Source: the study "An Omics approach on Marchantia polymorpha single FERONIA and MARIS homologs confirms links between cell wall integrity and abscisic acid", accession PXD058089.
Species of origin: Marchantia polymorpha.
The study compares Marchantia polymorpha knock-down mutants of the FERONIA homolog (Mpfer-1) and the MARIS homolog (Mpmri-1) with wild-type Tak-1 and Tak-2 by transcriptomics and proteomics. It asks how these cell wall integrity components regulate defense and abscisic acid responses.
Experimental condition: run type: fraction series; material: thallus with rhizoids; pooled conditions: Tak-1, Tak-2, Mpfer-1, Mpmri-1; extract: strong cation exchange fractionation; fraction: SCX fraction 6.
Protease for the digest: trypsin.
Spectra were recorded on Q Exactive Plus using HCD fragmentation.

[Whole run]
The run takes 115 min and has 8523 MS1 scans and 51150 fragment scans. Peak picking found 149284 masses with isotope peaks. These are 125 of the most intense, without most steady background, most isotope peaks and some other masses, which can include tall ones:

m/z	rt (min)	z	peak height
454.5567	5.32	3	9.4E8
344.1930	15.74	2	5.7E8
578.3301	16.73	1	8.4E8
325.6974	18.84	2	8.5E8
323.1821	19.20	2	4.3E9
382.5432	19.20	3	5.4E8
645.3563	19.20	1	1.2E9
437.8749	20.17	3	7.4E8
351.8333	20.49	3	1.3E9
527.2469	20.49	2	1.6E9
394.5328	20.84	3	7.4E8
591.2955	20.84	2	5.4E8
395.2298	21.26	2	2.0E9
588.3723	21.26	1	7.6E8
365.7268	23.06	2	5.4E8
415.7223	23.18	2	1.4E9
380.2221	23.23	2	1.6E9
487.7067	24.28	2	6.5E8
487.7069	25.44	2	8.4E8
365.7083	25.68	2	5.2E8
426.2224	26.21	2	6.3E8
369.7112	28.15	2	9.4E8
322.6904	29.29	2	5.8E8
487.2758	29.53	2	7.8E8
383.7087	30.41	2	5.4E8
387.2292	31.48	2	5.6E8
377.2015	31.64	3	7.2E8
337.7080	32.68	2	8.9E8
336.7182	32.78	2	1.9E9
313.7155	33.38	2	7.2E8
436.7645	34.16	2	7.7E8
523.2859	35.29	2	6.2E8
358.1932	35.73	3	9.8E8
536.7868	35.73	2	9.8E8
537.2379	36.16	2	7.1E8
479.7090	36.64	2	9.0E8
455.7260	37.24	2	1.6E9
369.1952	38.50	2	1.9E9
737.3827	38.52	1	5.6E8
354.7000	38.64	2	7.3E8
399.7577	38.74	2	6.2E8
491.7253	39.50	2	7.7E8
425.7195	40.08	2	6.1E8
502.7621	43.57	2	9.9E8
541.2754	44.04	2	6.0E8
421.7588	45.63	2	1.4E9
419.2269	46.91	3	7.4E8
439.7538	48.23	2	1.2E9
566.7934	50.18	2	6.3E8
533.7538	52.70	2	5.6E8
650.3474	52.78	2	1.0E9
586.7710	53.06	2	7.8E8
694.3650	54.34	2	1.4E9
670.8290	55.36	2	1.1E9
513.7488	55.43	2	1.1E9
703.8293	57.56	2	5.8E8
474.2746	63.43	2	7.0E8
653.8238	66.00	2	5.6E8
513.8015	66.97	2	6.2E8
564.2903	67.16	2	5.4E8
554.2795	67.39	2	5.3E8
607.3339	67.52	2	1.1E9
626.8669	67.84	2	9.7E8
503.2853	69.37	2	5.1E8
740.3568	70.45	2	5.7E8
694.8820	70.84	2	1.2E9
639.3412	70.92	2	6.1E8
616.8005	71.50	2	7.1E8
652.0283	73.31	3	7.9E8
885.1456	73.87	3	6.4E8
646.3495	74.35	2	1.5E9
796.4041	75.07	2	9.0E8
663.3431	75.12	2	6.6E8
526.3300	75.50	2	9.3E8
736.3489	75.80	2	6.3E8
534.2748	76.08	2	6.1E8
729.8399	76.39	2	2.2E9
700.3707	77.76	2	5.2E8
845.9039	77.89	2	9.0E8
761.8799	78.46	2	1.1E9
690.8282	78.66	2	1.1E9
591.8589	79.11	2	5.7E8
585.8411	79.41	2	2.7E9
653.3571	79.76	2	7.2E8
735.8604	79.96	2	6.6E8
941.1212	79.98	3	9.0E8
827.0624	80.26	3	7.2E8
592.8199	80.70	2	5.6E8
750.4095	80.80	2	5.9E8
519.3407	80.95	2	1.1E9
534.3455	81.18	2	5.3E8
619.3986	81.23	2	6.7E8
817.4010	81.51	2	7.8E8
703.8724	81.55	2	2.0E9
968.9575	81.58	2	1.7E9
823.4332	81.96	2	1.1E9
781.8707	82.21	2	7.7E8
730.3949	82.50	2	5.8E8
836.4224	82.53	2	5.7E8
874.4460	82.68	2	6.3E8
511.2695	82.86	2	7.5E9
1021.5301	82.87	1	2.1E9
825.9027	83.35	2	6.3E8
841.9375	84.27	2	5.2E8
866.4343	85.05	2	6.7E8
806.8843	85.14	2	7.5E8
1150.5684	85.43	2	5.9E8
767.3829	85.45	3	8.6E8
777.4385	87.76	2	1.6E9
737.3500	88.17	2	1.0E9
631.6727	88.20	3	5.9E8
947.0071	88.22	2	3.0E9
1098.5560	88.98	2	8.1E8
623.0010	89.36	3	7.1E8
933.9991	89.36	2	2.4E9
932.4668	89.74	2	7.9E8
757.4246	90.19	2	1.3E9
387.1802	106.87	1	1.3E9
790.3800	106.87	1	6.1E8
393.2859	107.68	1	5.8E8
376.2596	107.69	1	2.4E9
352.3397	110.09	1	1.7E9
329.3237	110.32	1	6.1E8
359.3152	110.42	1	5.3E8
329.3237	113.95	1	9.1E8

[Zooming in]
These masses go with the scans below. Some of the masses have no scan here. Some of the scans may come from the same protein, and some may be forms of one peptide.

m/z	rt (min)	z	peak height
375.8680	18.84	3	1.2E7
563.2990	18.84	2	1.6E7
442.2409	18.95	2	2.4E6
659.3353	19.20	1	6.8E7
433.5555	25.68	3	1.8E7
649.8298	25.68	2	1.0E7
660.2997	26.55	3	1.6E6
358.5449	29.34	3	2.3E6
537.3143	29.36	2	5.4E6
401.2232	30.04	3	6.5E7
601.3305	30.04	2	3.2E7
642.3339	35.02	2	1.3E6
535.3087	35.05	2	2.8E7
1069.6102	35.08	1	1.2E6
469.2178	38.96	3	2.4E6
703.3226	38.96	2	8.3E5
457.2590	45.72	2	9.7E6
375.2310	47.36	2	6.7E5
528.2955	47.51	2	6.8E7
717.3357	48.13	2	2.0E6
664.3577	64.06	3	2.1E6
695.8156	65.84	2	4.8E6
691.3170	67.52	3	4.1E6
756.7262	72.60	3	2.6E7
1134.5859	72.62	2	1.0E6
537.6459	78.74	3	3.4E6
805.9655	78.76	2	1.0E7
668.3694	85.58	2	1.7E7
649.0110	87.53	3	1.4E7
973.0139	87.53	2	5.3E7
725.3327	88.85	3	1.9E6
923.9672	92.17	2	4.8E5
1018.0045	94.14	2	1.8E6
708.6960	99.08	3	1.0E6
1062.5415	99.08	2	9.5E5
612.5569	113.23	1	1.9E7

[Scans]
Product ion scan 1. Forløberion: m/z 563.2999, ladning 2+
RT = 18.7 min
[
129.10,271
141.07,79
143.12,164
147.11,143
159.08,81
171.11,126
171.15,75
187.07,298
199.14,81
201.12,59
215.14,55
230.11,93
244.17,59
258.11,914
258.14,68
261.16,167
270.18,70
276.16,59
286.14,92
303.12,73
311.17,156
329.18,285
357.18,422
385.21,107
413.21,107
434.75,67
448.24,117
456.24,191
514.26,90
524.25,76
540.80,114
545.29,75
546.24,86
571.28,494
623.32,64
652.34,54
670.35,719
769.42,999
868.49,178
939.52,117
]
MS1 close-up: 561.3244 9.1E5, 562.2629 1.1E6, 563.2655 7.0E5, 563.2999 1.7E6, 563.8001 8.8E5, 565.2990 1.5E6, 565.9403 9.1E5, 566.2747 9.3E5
Matched peaks: 129.10 -> y1-H2O | 143.12 -> int. AV-CO | 147.11 -> y1 | 159.08 -> a2 | 171.11 -> int. AV | 171.15 -> int. VV-CO | 187.07 -> b2 | 199.14 -> int. VV | 230.11 -> a3 | 258.11 -> b3 | 258.14 -> y2-H2O | 270.18 -> int. AVV | 276.16 -> y2 | 286.14 -> int. DAV | 329.18 -> a4 | 357.18 -> b4 | 385.21 -> y7^2+ | 413.21 -> y3 | 434.75 -> y8^2+ | 456.24 -> b5 | 514.26 -> y4 | 571.28 -> y5 | 652.34 -> y6-H2O | 670.35 -> y6 | 769.42 -> y7 | 868.49 -> y8 | 939.52 -> y9
Shortlist:
1. ADAVVVGTHEK (confident)
Source protein: UspA domain-containing protein (AXG93_702s1030, A0A176W8X8)

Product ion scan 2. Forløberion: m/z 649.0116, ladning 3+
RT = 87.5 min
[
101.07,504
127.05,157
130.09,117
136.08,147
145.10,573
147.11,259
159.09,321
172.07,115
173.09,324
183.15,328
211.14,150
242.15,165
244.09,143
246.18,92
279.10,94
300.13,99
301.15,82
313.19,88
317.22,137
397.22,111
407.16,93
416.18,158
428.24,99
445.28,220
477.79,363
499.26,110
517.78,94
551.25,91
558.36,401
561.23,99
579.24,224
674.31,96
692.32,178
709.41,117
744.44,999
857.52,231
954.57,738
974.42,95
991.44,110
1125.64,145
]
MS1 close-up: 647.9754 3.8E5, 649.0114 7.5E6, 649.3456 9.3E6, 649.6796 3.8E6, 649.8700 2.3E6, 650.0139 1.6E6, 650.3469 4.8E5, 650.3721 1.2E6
Matched peaks: 101.07 -> imm Q | 130.09 -> y1-NH3 | 136.08 -> imm Y | 145.10 -> a2 | 147.11 -> y1 | 159.09 -> imm W | 172.07 -> int. GN | 173.09 -> b2 | 183.15 -> int. PL-CO | 211.14 -> int. PL | 242.15 -> int. LQ | 244.09 -> int. QD | 246.18 -> y2 | 279.10 -> int. DY | 300.13 -> int. QGN | 301.15 -> b3 | 313.19 -> int. LQA | 317.22 -> y3 | 397.22 -> int. PLW | 407.16 -> int. QDY | 416.18 -> b4 | 445.28 -> y4 | 477.79 -> y8^2+ | 499.26 -> int. WLQA | 551.25 -> a5 | 558.36 -> y5 | 561.23 -> b5-H2O | 579.24 -> b5 | 674.31 -> b6-H2O | 692.32 -> b6 | 709.41 -> int. PLWLQA | 744.44 -> y6 | 857.52 -> y7 | 954.57 -> y8 | 974.42 -> b9-NH3 | 991.44 -> b9 | 1125.64 -> y10
Shortlist:
1. TAQDYLQGNPLWLQAVK (confident)
Source protein: Small ribosomal subunit protein uS9c (AXG93_4012s1340, A0A176VLC2)

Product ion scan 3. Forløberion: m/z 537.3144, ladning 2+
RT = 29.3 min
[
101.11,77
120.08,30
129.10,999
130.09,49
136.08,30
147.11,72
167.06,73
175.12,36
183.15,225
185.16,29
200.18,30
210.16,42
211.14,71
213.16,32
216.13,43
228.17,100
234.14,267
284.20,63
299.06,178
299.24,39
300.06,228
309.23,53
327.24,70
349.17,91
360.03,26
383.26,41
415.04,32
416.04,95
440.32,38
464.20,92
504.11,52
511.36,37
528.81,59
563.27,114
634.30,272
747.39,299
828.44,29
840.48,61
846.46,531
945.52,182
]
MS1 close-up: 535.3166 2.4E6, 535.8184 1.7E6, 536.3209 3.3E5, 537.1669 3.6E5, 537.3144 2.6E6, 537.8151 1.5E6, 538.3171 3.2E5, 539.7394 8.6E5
Matched peaks: 101.11 -> a1 | 129.10 -> y1-H2O | 130.09 -> y1-NH3 | 147.11 -> y1 | 185.16 -> int. VI-CO | 200.18 -> a2 | 210.16 -> b2-H2O | 211.14 -> b2-NH3 | 213.16 -> int. VI | 216.13 -> y2-H2O | 228.17 -> b2 | 234.14 -> y2 | 284.20 -> int. VIA | 299.24 -> a3 | 309.23 -> b3-H2O | 327.24 -> b3 | 349.17 -> y3 | 383.26 -> int. VVIA | 440.32 -> b4 | 464.20 -> y4 | 511.36 -> b5 | 563.27 -> y5 | 634.30 -> y6 | 747.39 -> y7 | 828.44 -> y8-H2O | 840.48 -> b8 | 846.46 -> y8 | 945.52 -> y9
Shortlist:
1. KVVIAVDDSK (confident)
Source protein: UspA domain-containing protein (AXG93_702s1030, A0A176W8X8)

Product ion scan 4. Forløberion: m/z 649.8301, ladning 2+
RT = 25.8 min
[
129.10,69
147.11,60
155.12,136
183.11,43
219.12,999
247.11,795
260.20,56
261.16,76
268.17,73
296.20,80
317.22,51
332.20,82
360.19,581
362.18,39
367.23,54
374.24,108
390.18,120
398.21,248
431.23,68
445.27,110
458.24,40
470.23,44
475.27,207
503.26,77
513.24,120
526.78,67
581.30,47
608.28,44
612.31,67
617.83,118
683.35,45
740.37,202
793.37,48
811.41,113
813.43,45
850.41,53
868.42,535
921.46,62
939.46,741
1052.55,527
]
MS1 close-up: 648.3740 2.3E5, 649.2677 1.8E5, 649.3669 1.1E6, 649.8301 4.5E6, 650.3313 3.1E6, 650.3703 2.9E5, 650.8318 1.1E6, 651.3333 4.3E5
Matched peaks: 129.10 -> y1-H2O | 147.11 -> y1 | 183.11 -> b2-CH4SO | 219.12 -> a2 | 247.11 -> b2 | 261.16 -> y2 | 296.20 -> b3-CH4SO | 332.20 -> a3 | 360.19 -> b3 | 367.23 -> b4-CH4SO | 398.21 -> y3 | 431.23 -> b4 | 470.23 -> y10^2+ | 513.24 -> y4 | 526.78 -> y11^2+ | 612.31 -> y5 | 617.83 -> prec-CH4SO^2+ | 683.35 -> y6 | 740.37 -> y7 | 811.41 -> y8 | 850.41 -> y9-H2O | 868.42 -> y9 | 921.46 -> y10-H2O | 939.46 -> y10 | 1052.55 -> y11
Shortlist:
1. M(+15.99)VIAGAGAVDHNK (confident)
Source protein: mitochondrial processing peptidase (AXG93_3873s1270, A0A176VI01)

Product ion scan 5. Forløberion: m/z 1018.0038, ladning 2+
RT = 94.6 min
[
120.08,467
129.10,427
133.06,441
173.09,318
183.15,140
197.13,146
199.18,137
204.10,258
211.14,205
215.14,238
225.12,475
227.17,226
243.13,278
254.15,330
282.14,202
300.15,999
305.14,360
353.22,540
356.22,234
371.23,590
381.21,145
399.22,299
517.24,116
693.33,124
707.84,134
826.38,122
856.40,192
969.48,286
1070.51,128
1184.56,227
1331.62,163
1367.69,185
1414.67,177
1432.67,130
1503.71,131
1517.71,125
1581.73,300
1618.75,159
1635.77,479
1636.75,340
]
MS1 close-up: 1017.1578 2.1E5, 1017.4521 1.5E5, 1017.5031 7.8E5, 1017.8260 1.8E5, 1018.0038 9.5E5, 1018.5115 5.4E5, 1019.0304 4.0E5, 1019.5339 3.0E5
Matched peaks: nothing assigned
Shortlist: no confident match

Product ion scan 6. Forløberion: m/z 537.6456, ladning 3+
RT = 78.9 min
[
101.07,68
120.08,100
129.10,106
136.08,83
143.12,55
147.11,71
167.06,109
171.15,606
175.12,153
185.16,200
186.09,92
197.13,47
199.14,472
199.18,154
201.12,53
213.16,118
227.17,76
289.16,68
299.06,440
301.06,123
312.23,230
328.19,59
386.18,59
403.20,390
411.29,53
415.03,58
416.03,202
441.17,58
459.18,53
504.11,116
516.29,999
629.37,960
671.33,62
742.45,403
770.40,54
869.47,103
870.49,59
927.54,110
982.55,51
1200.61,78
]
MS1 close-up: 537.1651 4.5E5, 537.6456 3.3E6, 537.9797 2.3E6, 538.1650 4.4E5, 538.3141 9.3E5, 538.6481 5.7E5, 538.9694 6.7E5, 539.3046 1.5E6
Matched peaks: 101.07 -> imm Q | 171.15 -> a2 | 175.12 -> y1 | 185.16 -> int. VL-CO | 186.09 -> int. GQ | 199.14 -> b2 | 199.18 -> int. II-CO | 213.16 -> int. VL | 227.17 -> int. II | 289.16 -> y2 | 312.23 -> b3 | 328.19 -> int. LVD | 386.18 -> y3-NH3 | 403.20 -> y3 | 411.29 -> b4 | 516.29 -> y4 | 629.37 -> y5 | 742.45 -> y6 | 869.47 -> b9 | 927.54 -> y8 | 982.55 -> b10
Shortlist:
1. VVLVDGTGQIIINNR (confident)
Source protein: Small ribosomal subunit protein uS9c (AXG93_4012s1340, A0A176VLC2)

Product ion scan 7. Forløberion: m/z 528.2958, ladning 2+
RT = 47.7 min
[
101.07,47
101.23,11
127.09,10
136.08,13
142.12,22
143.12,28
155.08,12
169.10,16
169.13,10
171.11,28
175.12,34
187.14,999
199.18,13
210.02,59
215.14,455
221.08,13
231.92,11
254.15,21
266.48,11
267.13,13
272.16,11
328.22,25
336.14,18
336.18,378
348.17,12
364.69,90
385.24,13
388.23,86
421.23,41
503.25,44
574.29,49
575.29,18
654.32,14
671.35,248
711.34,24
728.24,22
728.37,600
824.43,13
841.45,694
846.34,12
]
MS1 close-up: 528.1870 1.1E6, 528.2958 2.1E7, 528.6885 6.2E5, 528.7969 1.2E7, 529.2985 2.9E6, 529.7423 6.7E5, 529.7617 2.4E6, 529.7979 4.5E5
Matched peaks: 127.09 -> int. GP-CO | 143.12 -> int. LG-CO | 155.08 -> int. GP | 169.10 -> int. PA | 171.11 -> int. LG | 175.12 -> y1 | 187.14 -> a2 | 215.14 -> b2 | 328.22 -> b3 | 336.18 -> y6^2+ | 364.69 -> y7^2+ | 385.24 -> b4 | 388.23 -> y3 | 421.23 -> y8^2+ | 503.25 -> y4 | 574.29 -> y5 | 654.32 -> y6-NH3 | 671.35 -> y6 | 711.34 -> y7-NH3 | 728.37 -> y7 | 824.43 -> y8-NH3 | 841.45 -> y8
Shortlist:
1. TILGPADNVR (confident)
Source protein: mitochondrial processing peptidase (AXG93_3873s1270, A0A176VI01)

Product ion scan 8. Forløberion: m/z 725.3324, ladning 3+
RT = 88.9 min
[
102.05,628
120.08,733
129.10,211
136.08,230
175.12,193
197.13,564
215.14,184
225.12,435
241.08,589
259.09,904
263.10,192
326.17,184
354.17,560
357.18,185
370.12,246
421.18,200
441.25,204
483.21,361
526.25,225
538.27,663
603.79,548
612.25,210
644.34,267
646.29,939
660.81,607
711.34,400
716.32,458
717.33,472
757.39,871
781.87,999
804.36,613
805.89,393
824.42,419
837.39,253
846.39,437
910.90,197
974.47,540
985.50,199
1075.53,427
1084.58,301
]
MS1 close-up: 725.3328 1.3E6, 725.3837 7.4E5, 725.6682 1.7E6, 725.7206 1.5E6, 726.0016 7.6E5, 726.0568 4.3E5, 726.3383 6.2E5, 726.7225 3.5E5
Matched peaks: 102.05 -> imm E | 136.08 -> imm Y | 175.12 -> y1 | 197.13 -> a2 | 225.12 -> b2 | 241.08 -> int. EE-H2O | 259.09 -> int. EE | 326.17 -> a3 | 354.17 -> b3 | 357.18 -> int. IEN | 483.21 -> b4 | 526.25 -> y4 | 538.27 -> y10^2+ | 603.79 -> y11^2+ | 612.25 -> b5 | 660.81 -> y12^2+ | 711.34 -> y6 | 716.32 -> y13-H2O^2+ | 781.87 -> y14^2+ | 824.42 -> y7 | 837.39 -> y15-H2O^2+ | 846.39 -> y15^2+ | 1075.53 -> y10
Shortlist:
1. (-17.03)-QLEEEIENMGGHLNAYTSR (confident)
Source protein: mitochondrial processing peptidase (AXG93_3873s1270, A0A176VI01)

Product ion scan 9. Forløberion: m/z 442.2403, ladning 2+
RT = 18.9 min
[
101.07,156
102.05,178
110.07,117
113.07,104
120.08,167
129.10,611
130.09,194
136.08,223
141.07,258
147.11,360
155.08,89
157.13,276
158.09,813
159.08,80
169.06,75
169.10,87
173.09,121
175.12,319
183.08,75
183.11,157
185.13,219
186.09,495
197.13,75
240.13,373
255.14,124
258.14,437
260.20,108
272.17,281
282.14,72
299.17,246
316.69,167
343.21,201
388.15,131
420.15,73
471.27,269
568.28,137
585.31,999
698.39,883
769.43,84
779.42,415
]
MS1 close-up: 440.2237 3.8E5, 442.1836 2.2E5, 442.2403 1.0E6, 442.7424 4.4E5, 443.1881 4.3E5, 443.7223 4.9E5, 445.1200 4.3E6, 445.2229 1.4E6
Matched peaks: 101.07 -> imm Q | 157.13 -> int. AL-CO | 158.09 -> a2 | 169.06 -> b2-NH3 | 169.10 -> int. AP | 175.12 -> y1 | 185.13 -> int. AL | 186.09 -> b2 | 255.14 -> y2-NH3 | 272.17 -> y2 | 282.14 -> b3-NH3 | 299.17 -> b3 | 343.21 -> y3 | 471.27 -> y4 | 568.28 -> y5-NH3 | 585.31 -> y5 | 698.39 -> y6 | 769.43 -> y7
Shortlist:
1. NALNQAPR (confident)
Source protein: FAD synthase (AXG93_154s1920, A0A176VID3)

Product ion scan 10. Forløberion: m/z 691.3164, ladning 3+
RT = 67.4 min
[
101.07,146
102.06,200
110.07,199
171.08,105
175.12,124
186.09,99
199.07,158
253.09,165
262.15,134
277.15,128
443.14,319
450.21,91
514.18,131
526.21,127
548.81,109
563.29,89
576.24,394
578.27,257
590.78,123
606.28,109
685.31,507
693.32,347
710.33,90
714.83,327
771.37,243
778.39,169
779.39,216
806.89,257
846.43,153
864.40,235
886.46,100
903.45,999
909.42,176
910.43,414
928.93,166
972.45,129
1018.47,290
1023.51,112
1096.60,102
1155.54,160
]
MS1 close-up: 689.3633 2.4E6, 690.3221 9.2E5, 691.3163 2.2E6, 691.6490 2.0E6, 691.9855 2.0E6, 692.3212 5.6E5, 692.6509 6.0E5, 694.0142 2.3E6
Matched peaks: 101.07 -> a1 | 102.06 -> imm E | 110.07 -> imm H | 175.12 -> y1 | 199.07 -> b2-NH3 | 253.09 -> int. HD | 262.15 -> y2 | 443.14 -> b4-NH3 | 514.18 -> b5-NH3 | 526.21 -> int. C(+57.02)IHD | 576.24 -> b10-H2O^2+ | 578.27 -> y10^2+ | 606.28 -> y5 | 685.31 -> prec-H2O^3+ | 693.32 -> y6 | 714.83 -> y12^2+ | 771.37 -> y13^2+ | 806.89 -> y14^2+ | 864.40 -> y15^2+ | 903.45 -> y8 | 928.93 -> y16^2+ | 1018.47 -> y9 | 1155.54 -> y10
Shortlist:
1. QSEDALC(+57.02)IHDPLSSQESR (confident)
Source protein: UspA domain-containing protein (AXG93_702s1030, A0A176W8X8)

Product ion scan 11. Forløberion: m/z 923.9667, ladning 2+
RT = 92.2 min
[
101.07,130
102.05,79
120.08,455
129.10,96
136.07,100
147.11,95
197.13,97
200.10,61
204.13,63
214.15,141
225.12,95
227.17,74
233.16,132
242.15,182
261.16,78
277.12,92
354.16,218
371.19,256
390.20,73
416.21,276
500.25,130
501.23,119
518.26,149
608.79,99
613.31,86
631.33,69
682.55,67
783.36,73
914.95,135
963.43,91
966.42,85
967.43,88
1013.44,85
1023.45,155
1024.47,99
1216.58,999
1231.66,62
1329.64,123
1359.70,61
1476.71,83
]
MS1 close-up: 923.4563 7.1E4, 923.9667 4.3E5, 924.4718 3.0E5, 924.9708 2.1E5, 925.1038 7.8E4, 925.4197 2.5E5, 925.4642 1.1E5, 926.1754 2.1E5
Matched peaks: 101.07 -> a1 | 102.05 -> imm E | 120.08 -> imm F | 129.10 -> y1-H2O | 147.11 -> y1 | 204.13 -> y2 | 214.15 -> a2 | 225.12 -> b2-NH3 | 233.16 -> int. FL-CO | 242.15 -> b2 | 261.16 -> int. FL | 277.12 -> int. EF | 354.16 -> b3-NH3 | 371.19 -> b3 | 390.20 -> int. LEF | 416.21 -> y4 | 500.25 -> b4-H2O | 501.23 -> b4-NH3 | 518.26 -> b4 | 608.79 -> y12^2+ | 631.33 -> b5 | 914.95 -> prec-H2O^2+ | 963.43 -> y9 | 1216.58 -> y12
Shortlist:
1. QLEFLPGVLMDSTPN(+0.98)GK (fairly confident)
Source protein: Neutral ceramidase (AXG93_3042s1070, A0A176VUQ0)

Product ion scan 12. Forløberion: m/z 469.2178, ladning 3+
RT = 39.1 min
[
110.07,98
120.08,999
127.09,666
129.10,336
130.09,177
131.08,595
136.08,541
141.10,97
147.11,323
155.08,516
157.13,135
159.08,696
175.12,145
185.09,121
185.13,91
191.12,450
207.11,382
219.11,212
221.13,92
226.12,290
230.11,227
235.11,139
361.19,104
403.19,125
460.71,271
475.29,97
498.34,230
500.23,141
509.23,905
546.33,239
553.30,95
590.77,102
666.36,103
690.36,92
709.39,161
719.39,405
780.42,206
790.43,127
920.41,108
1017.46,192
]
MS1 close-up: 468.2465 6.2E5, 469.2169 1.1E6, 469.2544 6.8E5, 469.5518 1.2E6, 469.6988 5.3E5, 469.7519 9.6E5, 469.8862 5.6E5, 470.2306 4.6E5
Matched peaks: 110.07 -> imm H | 120.08 -> imm F | 127.09 -> a2 | 129.10 -> y1-H2O | 130.09 -> y1-NH3 | 131.08 -> int. AS-CO | 136.08 -> imm Y | 147.11 -> y1 | 155.08 -> b2 | 159.08 -> int. AS | 191.12 -> int. FA-CO | 207.11 -> int. AY-CO | 219.11 -> int. FA | 226.12 -> b3 | 235.11 -> int. AY | 403.19 -> y7^2+ | 460.71 -> y8^2+ | 500.23 -> y9-H2O^2+ | 509.23 -> y9^2+ | 553.30 -> y5 | 590.77 -> y10^2+ | 920.41 -> y8 | 1017.46 -> y9
Shortlist:
1. GPAYPDDHFASTK (confident)
Source protein: Neutral ceramidase (AXG93_3042s1070, A0A176VUQ0)

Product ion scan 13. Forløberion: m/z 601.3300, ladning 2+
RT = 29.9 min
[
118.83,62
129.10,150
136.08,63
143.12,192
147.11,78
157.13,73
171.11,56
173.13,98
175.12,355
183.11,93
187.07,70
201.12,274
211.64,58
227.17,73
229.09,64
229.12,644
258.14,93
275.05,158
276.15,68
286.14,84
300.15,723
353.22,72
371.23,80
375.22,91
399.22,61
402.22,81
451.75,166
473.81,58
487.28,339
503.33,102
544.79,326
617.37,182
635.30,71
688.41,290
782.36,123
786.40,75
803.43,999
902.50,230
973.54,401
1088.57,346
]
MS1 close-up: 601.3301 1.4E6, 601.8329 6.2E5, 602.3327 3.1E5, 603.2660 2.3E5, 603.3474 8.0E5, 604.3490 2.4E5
Matched peaks: 143.12 -> int. AV-CO | 171.11 -> int. AV | 175.12 -> y1 | 187.07 -> int. DA | 201.12 -> a2 | 229.12 -> b2 | 286.14 -> int. DAV | 300.15 -> b3 | 371.23 -> a4 | 399.22 -> b4 | 451.75 -> y8^2+ | 487.28 -> y9^2+ | 503.33 -> y4 | 544.79 -> y10^2+ | 617.37 -> y5 | 688.41 -> y6 | 782.36 -> b8-H2O | 803.43 -> y7 | 902.50 -> y8 | 973.54 -> y9 | 1088.57 -> y10
Shortlist:
1. IDAVDANTVKR (confident)
Source protein: mitochondrial processing peptidase (AXG93_3873s1270, A0A176VI01)

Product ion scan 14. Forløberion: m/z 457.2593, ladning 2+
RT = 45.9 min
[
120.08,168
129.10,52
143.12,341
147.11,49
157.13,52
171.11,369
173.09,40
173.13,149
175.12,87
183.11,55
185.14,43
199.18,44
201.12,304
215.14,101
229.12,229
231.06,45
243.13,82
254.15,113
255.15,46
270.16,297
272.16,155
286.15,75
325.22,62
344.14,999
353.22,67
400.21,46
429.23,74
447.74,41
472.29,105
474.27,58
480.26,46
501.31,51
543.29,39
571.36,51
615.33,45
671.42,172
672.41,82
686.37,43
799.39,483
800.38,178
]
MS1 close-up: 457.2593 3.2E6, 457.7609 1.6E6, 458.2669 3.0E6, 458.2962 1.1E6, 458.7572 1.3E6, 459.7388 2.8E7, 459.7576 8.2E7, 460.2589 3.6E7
Matched peaks: nothing assigned
Shortlist: none found

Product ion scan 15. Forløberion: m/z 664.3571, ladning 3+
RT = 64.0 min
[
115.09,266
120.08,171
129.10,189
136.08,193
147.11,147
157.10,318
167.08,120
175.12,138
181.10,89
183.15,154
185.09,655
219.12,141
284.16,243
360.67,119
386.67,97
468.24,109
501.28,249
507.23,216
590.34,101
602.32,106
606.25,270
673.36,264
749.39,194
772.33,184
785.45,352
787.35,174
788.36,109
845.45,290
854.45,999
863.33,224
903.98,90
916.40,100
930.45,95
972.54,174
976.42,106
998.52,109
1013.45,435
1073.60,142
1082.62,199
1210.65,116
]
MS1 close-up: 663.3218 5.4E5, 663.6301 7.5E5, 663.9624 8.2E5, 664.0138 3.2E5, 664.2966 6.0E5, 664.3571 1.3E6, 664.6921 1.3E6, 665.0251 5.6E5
Matched peaks: 157.10 -> a2 | 167.08 -> b2-H2O | 175.12 -> y1 | 185.09 -> b2 | 284.16 -> b3 | 501.28 -> y4 | 602.32 -> y5 | 673.36 -> y6 | 749.39 -> y14^2+ | 845.45 -> y16-H2O^2+ | 854.45 -> y16^2+ | 903.98 -> y17^2+ | 972.54 -> y9 | 1073.60 -> y10 | 1210.65 -> y11
Shortlist:
1. SPVPITADHTSVLATPQTR (confident)
Source protein: mitochondrial processing peptidase (AXG93_3873s1270, A0A176VI01)

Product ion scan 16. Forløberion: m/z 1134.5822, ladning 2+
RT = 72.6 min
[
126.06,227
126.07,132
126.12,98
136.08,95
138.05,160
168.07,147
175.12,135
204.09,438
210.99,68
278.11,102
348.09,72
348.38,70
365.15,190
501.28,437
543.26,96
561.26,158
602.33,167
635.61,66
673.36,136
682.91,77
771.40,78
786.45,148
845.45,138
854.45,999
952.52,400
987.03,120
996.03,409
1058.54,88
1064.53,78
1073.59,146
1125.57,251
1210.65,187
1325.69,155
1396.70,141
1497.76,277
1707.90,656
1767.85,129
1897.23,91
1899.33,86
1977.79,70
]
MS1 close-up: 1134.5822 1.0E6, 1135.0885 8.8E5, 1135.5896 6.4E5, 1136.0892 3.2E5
Relative to scan 15, this peptide measures about 277.10 Da heavier. Shared peaks include scan 15's y1, y4, y5, y6, y10, y11 and y16^2+. Shifted by that mass: scan 15's b3 to 561.26 (b5 here).
Matched peaks: 136.08 -> imm Y | 175.12 -> y1 | 278.11 -> b2 | 365.15 -> b3 | 501.28 -> y4 | 543.26 -> b5-H2O | 561.26 -> b5 | 602.33 -> y5 | 673.36 -> y6 | 771.40 -> b7 | 786.45 -> y7 | 845.45 -> y16-H2O^2+ | 854.45 -> y16^2+ | 952.52 -> y18^2+ | 987.03 -> y19-H2O^2+ | 996.03 -> y19^2+ | 1058.54 -> b10 | 1073.59 -> y10 | 1125.57 -> prec-H2O^2+ | 1210.65 -> y11 | 1325.69 -> y12 | 1396.70 -> y13 | 1497.76 -> y14 | 1707.90 -> y16
Shortlist:
1. YNSPVPITADHTSVLATPQTR (confident)
Source protein: mitochondrial processing peptidase (AXG93_3873s1270, A0A176VI01)

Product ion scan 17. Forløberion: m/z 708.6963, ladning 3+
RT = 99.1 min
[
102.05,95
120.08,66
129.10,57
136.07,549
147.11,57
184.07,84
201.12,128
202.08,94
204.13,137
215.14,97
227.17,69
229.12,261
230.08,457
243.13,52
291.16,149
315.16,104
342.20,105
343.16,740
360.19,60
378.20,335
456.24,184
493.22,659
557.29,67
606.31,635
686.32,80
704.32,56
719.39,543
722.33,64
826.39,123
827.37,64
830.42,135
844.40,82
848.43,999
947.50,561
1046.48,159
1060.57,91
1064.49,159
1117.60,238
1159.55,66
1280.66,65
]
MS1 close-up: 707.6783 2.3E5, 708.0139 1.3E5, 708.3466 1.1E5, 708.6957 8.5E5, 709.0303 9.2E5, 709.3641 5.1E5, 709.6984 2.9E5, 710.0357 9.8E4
Matched peaks: 102.05 -> imm E | 129.10 -> y1-H2O | 136.07 -> imm Y | 147.11 -> y1 | 201.12 -> int. DL-CO | 202.08 -> a2 | 204.13 -> y2 | 215.14 -> int. LT | 227.17 -> int. LL | 229.12 -> int. DL | 230.08 -> b2 | 243.13 -> int. EL | 291.16 -> y3 | 315.16 -> a3 | 342.20 -> int. DLL | 343.16 -> b3 | 360.19 -> y4-H2O | 378.20 -> y4 | 456.24 -> b4 | 493.22 -> y5 | 557.29 -> b5 | 606.31 -> y6 | 719.39 -> y7 | 826.39 -> b8-H2O | 827.37 -> b8-NH3 | 830.42 -> y8-H2O | 844.40 -> b8 | 848.43 -> y8 | 947.50 -> y9 | 1046.48 -> b10-H2O | 1060.57 -> y10 | 1064.49 -> b10 | 1117.60 -> y11 | 1159.55 -> b11-H2O | 1280.66 -> y12
Shortlist:
1. NDLLTEGTYGLVELLDSSGK (confident)
Source protein: Neutral ceramidase (AXG93_3042s1070, A0A176VUQ0)

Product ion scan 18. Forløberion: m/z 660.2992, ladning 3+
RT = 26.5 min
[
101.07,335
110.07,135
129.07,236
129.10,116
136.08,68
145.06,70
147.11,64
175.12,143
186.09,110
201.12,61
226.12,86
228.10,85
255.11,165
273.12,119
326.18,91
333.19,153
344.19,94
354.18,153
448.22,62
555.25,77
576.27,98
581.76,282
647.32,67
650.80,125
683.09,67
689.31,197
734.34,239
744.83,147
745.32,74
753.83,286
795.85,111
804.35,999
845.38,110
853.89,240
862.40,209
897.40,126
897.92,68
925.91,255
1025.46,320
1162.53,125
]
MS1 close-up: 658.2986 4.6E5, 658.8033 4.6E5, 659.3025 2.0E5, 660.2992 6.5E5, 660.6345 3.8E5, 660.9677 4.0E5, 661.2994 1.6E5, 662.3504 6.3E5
Matched peaks: 101.07 -> a2 | 110.07 -> imm H | 129.07 -> b2 | 136.08 -> imm Y | 145.06 -> int. GS | 175.12 -> y1 | 186.09 -> b3 | 201.12 -> int. VT | 255.11 -> b4-H2O | 273.12 -> b4 | 333.19 -> y3 | 354.18 -> b5-H2O | 448.22 -> y4 | 576.27 -> y5 | 581.76 -> y10^2+ | 647.32 -> y6 | 689.31 -> b8 | 734.34 -> y7 | 744.83 -> y13-H2O^2+ | 745.32 -> y13-NH3^2+ | 753.83 -> y13^2+ | 795.85 -> y14-NH3^2+ | 804.35 -> y14^2+ | 845.38 -> y8-NH3 | 853.89 -> y15^2+ | 862.40 -> y8 | 897.40 -> y16^2+ | 925.91 -> y17^2+ | 1025.46 -> y9 | 1162.53 -> y10
Shortlist:
1. GAGSVTESQHYQSAQDSAR (confident)
Source protein: Auxin-responsive protein (AXG93_3340s1110, A0A176VSG9)

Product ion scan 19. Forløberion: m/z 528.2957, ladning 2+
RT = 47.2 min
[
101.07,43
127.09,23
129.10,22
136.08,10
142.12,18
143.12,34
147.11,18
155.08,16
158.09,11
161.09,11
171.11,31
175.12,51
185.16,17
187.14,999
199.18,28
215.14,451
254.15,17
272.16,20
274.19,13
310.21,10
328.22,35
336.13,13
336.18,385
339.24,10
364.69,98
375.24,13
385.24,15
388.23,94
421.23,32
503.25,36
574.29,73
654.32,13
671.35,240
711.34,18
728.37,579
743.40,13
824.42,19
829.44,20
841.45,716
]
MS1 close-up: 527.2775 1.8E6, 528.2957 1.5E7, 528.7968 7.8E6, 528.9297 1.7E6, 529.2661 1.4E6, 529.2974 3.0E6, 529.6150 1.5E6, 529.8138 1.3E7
Same precursor as scan 7. The peaks in common include scan 7's y4, y5, y6, y6^2+, y7, y7^2+, y8 and y8^2+.
Matched peaks: 127.09 -> int. GP-CO | 143.12 -> int. LG-CO | 155.08 -> int. GP | 158.09 -> y1-NH3 | 171.11 -> int. LG | 175.12 -> y1 | 187.14 -> a2 | 215.14 -> b2 | 274.19 -> y2 | 310.21 -> b3-H2O | 328.22 -> b3 | 336.18 -> y6^2+ | 364.69 -> y7^2+ | 385.24 -> b4 | 388.23 -> y3 | 421.23 -> y8^2+ | 503.25 -> y4 | 574.29 -> y5 | 654.32 -> y6-NH3 | 671.35 -> y6 | 711.34 -> y7-NH3 | 728.37 -> y7 | 824.42 -> y8-NH3 | 841.45 -> y8
Shortlist:
1. TILGPADNVR (confident)
Source protein: mitochondrial processing peptidase (AXG93_3873s1270, A0A176VI01)

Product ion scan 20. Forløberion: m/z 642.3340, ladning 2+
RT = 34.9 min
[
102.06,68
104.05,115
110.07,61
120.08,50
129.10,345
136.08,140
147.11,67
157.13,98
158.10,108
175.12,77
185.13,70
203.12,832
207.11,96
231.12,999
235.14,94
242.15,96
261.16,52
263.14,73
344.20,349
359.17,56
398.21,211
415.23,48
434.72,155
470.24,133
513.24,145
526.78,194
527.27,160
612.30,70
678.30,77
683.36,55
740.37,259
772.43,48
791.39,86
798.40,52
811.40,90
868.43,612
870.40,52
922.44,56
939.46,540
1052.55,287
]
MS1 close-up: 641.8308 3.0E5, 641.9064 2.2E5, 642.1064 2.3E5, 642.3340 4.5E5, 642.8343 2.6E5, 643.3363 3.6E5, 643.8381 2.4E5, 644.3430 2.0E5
Matched peaks: 104.05 -> imm M | 110.07 -> imm H | 129.10 -> y1-H2O | 147.11 -> y1 | 157.13 -> int. IA-CO | 185.13 -> int. IA | 203.12 -> a2 | 231.12 -> b2 | 242.15 -> int. IAG | 261.16 -> y2 | 344.20 -> b3 | 398.21 -> y3 | 415.23 -> b4 | 434.72 -> y9^2+ | 470.24 -> y10^2+ | 513.24 -> y4 | 526.78 -> y11^2+ | 612.30 -> y5 | 740.37 -> y7 | 811.40 -> y8 | 868.43 -> y9 | 922.44 -> y10-NH3 | 939.46 -> y10 | 1052.55 -> y11
Shortlist:
1. MVIAGAGAVDHNK via the M+1 peak (confident)
Source protein: mitochondrial processing peptidase (AXG93_3873s1270, A0A176VI01)

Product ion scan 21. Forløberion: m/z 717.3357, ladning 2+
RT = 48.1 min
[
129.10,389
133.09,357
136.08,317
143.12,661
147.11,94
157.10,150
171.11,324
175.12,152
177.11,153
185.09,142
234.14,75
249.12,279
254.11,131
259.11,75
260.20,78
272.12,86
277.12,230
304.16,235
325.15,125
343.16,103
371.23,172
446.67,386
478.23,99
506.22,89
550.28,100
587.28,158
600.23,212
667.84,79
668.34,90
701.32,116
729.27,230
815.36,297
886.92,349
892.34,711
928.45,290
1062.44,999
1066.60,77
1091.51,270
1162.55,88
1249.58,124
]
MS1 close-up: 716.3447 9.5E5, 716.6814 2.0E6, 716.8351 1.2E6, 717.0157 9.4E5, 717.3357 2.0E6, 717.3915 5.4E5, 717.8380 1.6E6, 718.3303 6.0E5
Matched peaks: 136.08 -> imm Y | 157.10 -> a2 | 175.12 -> y1 | 185.09 -> b2 | 254.11 -> b3-H2O | 272.12 -> b3 | 304.16 -> y2 | 325.15 -> b4-H2O | 343.16 -> b4 | 478.23 -> a5 | 506.22 -> b5 | 587.28 -> y5 | 701.32 -> y6 | 815.36 -> y7 | 928.45 -> y8 | 1091.51 -> y9 | 1162.55 -> y10 | 1249.58 -> y11
Shortlist:
1. SPSAYLNNPADER (confident)
Source protein: Neutral ceramidase (AXG93_3042s1070, A0A176VUQ0)

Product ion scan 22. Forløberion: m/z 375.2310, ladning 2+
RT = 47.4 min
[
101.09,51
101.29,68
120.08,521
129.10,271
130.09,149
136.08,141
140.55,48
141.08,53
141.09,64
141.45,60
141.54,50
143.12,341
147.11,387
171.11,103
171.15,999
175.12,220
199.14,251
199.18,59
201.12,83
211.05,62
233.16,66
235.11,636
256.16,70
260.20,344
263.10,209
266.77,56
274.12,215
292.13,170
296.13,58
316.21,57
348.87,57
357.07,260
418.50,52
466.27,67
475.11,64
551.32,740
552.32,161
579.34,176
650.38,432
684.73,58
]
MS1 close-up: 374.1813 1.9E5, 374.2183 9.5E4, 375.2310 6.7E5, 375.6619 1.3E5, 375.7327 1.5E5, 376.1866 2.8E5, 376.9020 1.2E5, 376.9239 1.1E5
Matched peaks: 120.08 -> imm F | 129.10 -> y1-H2O | 130.09 -> y1-NH3 | 147.11 -> y1 | 171.15 -> a2 | 199.14 -> b2 | 235.11 -> int. SF | 256.16 -> b3 | 260.20 -> y2 | 274.12 -> int. GSF-H2O | 292.13 -> int. GSF | 551.32 -> y5 | 650.38 -> y6
Shortlist:
1. VVGSFLK (leaning)
Source protein: Neutral ceramidase (AXG93_3042s1070, A0A176VUQ0), if the peptide is right

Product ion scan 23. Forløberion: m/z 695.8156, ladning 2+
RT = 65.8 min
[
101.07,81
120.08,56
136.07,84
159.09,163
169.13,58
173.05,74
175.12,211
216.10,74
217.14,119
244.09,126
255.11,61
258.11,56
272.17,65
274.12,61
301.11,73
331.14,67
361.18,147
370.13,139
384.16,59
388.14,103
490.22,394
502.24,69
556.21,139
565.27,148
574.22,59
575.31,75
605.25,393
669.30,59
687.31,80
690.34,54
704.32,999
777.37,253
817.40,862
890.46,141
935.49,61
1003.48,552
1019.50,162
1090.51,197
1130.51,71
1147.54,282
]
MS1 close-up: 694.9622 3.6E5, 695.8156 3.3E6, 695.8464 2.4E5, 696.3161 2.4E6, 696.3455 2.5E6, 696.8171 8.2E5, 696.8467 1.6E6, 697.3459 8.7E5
Matched peaks: 159.09 -> imm W | 173.05 -> b2 | 175.12 -> y1 | 216.10 -> a3 | 244.09 -> b3 | 274.12 -> int. SW | 301.11 -> b4 | 331.14 -> int. GSW | 361.18 -> y3 | 370.13 -> b5-H2O | 388.14 -> b5 | 490.22 -> y4 | 556.21 -> b6-H2O | 574.22 -> b6 | 605.25 -> y5 | 669.30 -> b7-H2O | 687.31 -> b7 | 704.32 -> y6 | 817.40 -> y7 | 1003.48 -> y8 | 1090.51 -> y9 | 1130.51 -> y10-NH3 | 1147.54 -> y10
Shortlist:
1. GDAGSWIVDEGER (confident)
Source protein: UspA domain-containing protein (AXG93_702s1030, A0A176W8X8)
Apparently also in the isolation window: LMQELSDTGLER [z=2] - 575.31 -> y5 | 690.34 -> y6 | 777.37 -> y7 | 890.46 -> y8 | 1019.50 -> y9

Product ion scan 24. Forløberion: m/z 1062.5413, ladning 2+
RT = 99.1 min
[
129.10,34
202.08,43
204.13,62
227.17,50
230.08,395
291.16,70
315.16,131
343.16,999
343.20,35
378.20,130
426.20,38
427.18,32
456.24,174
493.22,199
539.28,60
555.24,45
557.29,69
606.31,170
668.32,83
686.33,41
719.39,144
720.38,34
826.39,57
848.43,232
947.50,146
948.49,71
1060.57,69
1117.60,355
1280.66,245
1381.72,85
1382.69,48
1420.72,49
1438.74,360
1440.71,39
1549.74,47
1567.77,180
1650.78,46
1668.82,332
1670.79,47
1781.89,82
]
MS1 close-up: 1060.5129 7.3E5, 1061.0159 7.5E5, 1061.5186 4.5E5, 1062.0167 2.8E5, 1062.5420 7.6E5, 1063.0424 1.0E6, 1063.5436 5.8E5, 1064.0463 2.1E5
The same neutral mass as scan 17, in a different charge state and at about the same time. Shared peaks include that scan's y5, y6, y7, y8, y9, y10, y11 and y12.
Matched peaks: 129.10 -> y1-H2O | 202.08 -> a2 | 204.13 -> y2 | 227.17 -> int. LL | 230.08 -> b2 | 291.16 -> y3 | 315.16 -> a3 | 343.16 -> b3 | 378.20 -> y4 | 456.24 -> b4 | 493.22 -> y5 | 539.28 -> b5-H2O | 557.29 -> b5 | 606.31 -> y6 | 668.32 -> b6-H2O | 686.33 -> b6 | 719.39 -> y7 | 826.39 -> b8-H2O | 848.43 -> y8 | 947.50 -> y9 | 1060.57 -> y10 | 1117.60 -> y11 | 1280.66 -> y12 | 1381.72 -> y13 | 1420.72 -> y14-H2O | 1438.74 -> y14 | 1567.77 -> y15 | 1668.82 -> y16 | 1781.89 -> y17
Shortlist:
1. NDLLTEGTYGLVELLDSSGK (confident)
Source protein: Neutral ceramidase (AXG93_3042s1070, A0A176VUQ0)

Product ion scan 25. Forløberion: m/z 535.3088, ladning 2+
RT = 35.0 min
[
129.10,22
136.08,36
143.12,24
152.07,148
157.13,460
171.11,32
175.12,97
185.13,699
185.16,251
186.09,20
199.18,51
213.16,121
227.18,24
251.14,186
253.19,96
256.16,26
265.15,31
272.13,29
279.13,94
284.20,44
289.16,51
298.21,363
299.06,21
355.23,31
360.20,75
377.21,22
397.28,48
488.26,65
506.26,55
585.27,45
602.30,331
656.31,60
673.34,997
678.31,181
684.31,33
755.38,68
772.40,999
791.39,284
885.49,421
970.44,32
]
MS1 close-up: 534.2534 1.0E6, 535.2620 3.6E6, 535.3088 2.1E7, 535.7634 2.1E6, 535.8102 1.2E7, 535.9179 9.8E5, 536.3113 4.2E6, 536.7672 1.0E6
Matched peaks: 143.12 -> int. VA-CO | 157.13 -> a2 | 171.11 -> int. VA | 175.12 -> y1 | 185.13 -> b2 | 185.16 -> int. IV-CO | 186.09 -> int. AN | 199.18 -> int. LI-CO | 213.16 -> int. IV | 227.18 -> int. LI | 272.13 -> y2-NH3 | 284.20 -> int. IVA | 289.16 -> y2 | 298.21 -> b3 | 360.20 -> y3 | 397.28 -> b4 | 488.26 -> y4 | 585.27 -> y5-NH3 | 602.30 -> y5 | 656.31 -> y6-NH3 | 673.34 -> y6 | 755.38 -> y7-NH3 | 772.40 -> y7 | 885.49 -> y8
Shortlist:
1. ALIVANQANR (confident)
Source protein: Small ribosomal subunit protein uS9c (AXG93_4012s1340, A0A176VLC2)

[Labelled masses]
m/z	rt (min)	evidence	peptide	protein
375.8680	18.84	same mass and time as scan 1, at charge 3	ADAVVVGTHEK	UspA domain-containing protein (A0A176W8X8)
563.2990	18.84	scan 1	ADAVVVGTHEK	UspA domain-containing protein (A0A176W8X8)
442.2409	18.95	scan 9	NALNQAPR	FAD synthase (A0A176VID3)
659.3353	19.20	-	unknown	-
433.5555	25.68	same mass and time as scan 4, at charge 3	M(+15.99)VIAGAGAVDHNK	mitochondrial processing peptidase (A0A176VI01)
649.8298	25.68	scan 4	M(+15.99)VIAGAGAVDHNK	mitochondrial processing peptidase (A0A176VI01)
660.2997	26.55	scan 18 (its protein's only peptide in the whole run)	GAGSVTESQHYQSAQDSAR	Auxin-responsive protein (A0A176VSG9) (rests on one peptide)
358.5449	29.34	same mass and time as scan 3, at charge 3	KVVIAVDDSK	UspA domain-containing protein (A0A176W8X8)
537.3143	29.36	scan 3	KVVIAVDDSK	UspA domain-containing protein (A0A176W8X8)
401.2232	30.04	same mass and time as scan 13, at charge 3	IDAVDANTVKR	mitochondrial processing peptidase (A0A176VI01)
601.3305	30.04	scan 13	IDAVDANTVKR	mitochondrial processing peptidase (A0A176VI01)
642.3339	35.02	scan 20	MVIAGAGAVDHNK via the M+1 peak	mitochondrial processing peptidase (A0A176VI01)
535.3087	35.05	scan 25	ALIVANQANR	Small ribosomal subunit protein uS9c (A0A176VLC2)
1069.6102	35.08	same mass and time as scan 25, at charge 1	ALIVANQANR	Small ribosomal subunit protein uS9c (A0A176VLC2)
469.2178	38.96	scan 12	GPAYPDDHFASTK	Neutral ceramidase (A0A176VUQ0)
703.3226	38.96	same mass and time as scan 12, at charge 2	GPAYPDDHFASTK	Neutral ceramidase (A0A176VUQ0)
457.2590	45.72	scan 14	unknown	-
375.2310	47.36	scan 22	VVGSFLK (uncertain)	Neutral ceramidase (A0A176VUQ0), if the peptide is right
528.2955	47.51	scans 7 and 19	TILGPADNVR	mitochondrial processing peptidase (A0A176VI01)
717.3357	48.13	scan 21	SPSAYLNNPADER	Neutral ceramidase (A0A176VUQ0)
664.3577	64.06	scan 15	SPVPITADHTSVLATPQTR	mitochondrial processing peptidase (A0A176VI01)
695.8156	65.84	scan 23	GDAGSWIVDEGER	UspA domain-containing protein (A0A176W8X8)
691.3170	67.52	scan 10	QSEDALC(+57.02)IHDPLSSQESR	UspA domain-containing protein (A0A176W8X8)
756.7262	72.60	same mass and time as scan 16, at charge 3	YNSPVPITADHTSVLATPQTR	mitochondrial processing peptidase (A0A176VI01)
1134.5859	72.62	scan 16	YNSPVPITADHTSVLATPQTR	mitochondrial processing peptidase (A0A176VI01)
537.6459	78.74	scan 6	VVLVDGTGQIIINNR	Small ribosomal subunit protein uS9c (A0A176VLC2)
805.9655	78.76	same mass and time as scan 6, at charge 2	VVLVDGTGQIIINNR	Small ribosomal subunit protein uS9c (A0A176VLC2)
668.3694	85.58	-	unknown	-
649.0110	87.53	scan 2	TAQDYLQGNPLWLQAVK	Small ribosomal subunit protein uS9c (A0A176VLC2)
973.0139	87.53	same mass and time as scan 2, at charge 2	TAQDYLQGNPLWLQAVK	Small ribosomal subunit protein uS9c (A0A176VLC2)
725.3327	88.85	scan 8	(-17.03)-QLEEEIENMGGHLNAYTSR	mitochondrial processing peptidase (A0A176VI01)
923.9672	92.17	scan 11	QLEFLPGVLMDSTPN(+0.98)GK	Neutral ceramidase (A0A176VUQ0)
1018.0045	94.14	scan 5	unknown	-
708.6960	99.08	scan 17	NDLLTEGTYGLVELLDSSGK	Neutral ceramidase (A0A176VUQ0)
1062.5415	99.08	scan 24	NDLLTEGTYGLVELLDSSGK	Neutral ceramidase (A0A176VUQ0)
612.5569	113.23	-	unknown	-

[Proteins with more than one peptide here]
- Scans 1, 3, 10 and 23: 4 peptides of UspA domain-containing protein (AXG93_702s1030, A0A176W8X8). These scans cover residues 135-147, 188-215 and 320-330 of its 385 residues.
- Scans 2, 6 and 25: 3 peptides of Small ribosomal subunit protein uS9c (AXG93_4012s1340, A0A176VLC2). These scans cover residues 113-144 and 181-190 of its 225 residues.
- Scans 4, 7, 8, 13, 15, 16, 19 and 20: 6 peptides of mitochondrial processing peptidase (AXG93_3873s1270, A0A176VI01). These scans cover residues 39-59, 119-137, 211-220, 240-252 and 445-455 of its 492 residues.
- Scans 11, 12, 17, 21 and 24: 4 peptides of Neutral ceramidase (AXG93_3042s1070, A0A176VUQ0). These scans cover residues 195-207, 383-395, 636-652 and 684-703 of its 775 residues. Scan 22 may belong here too.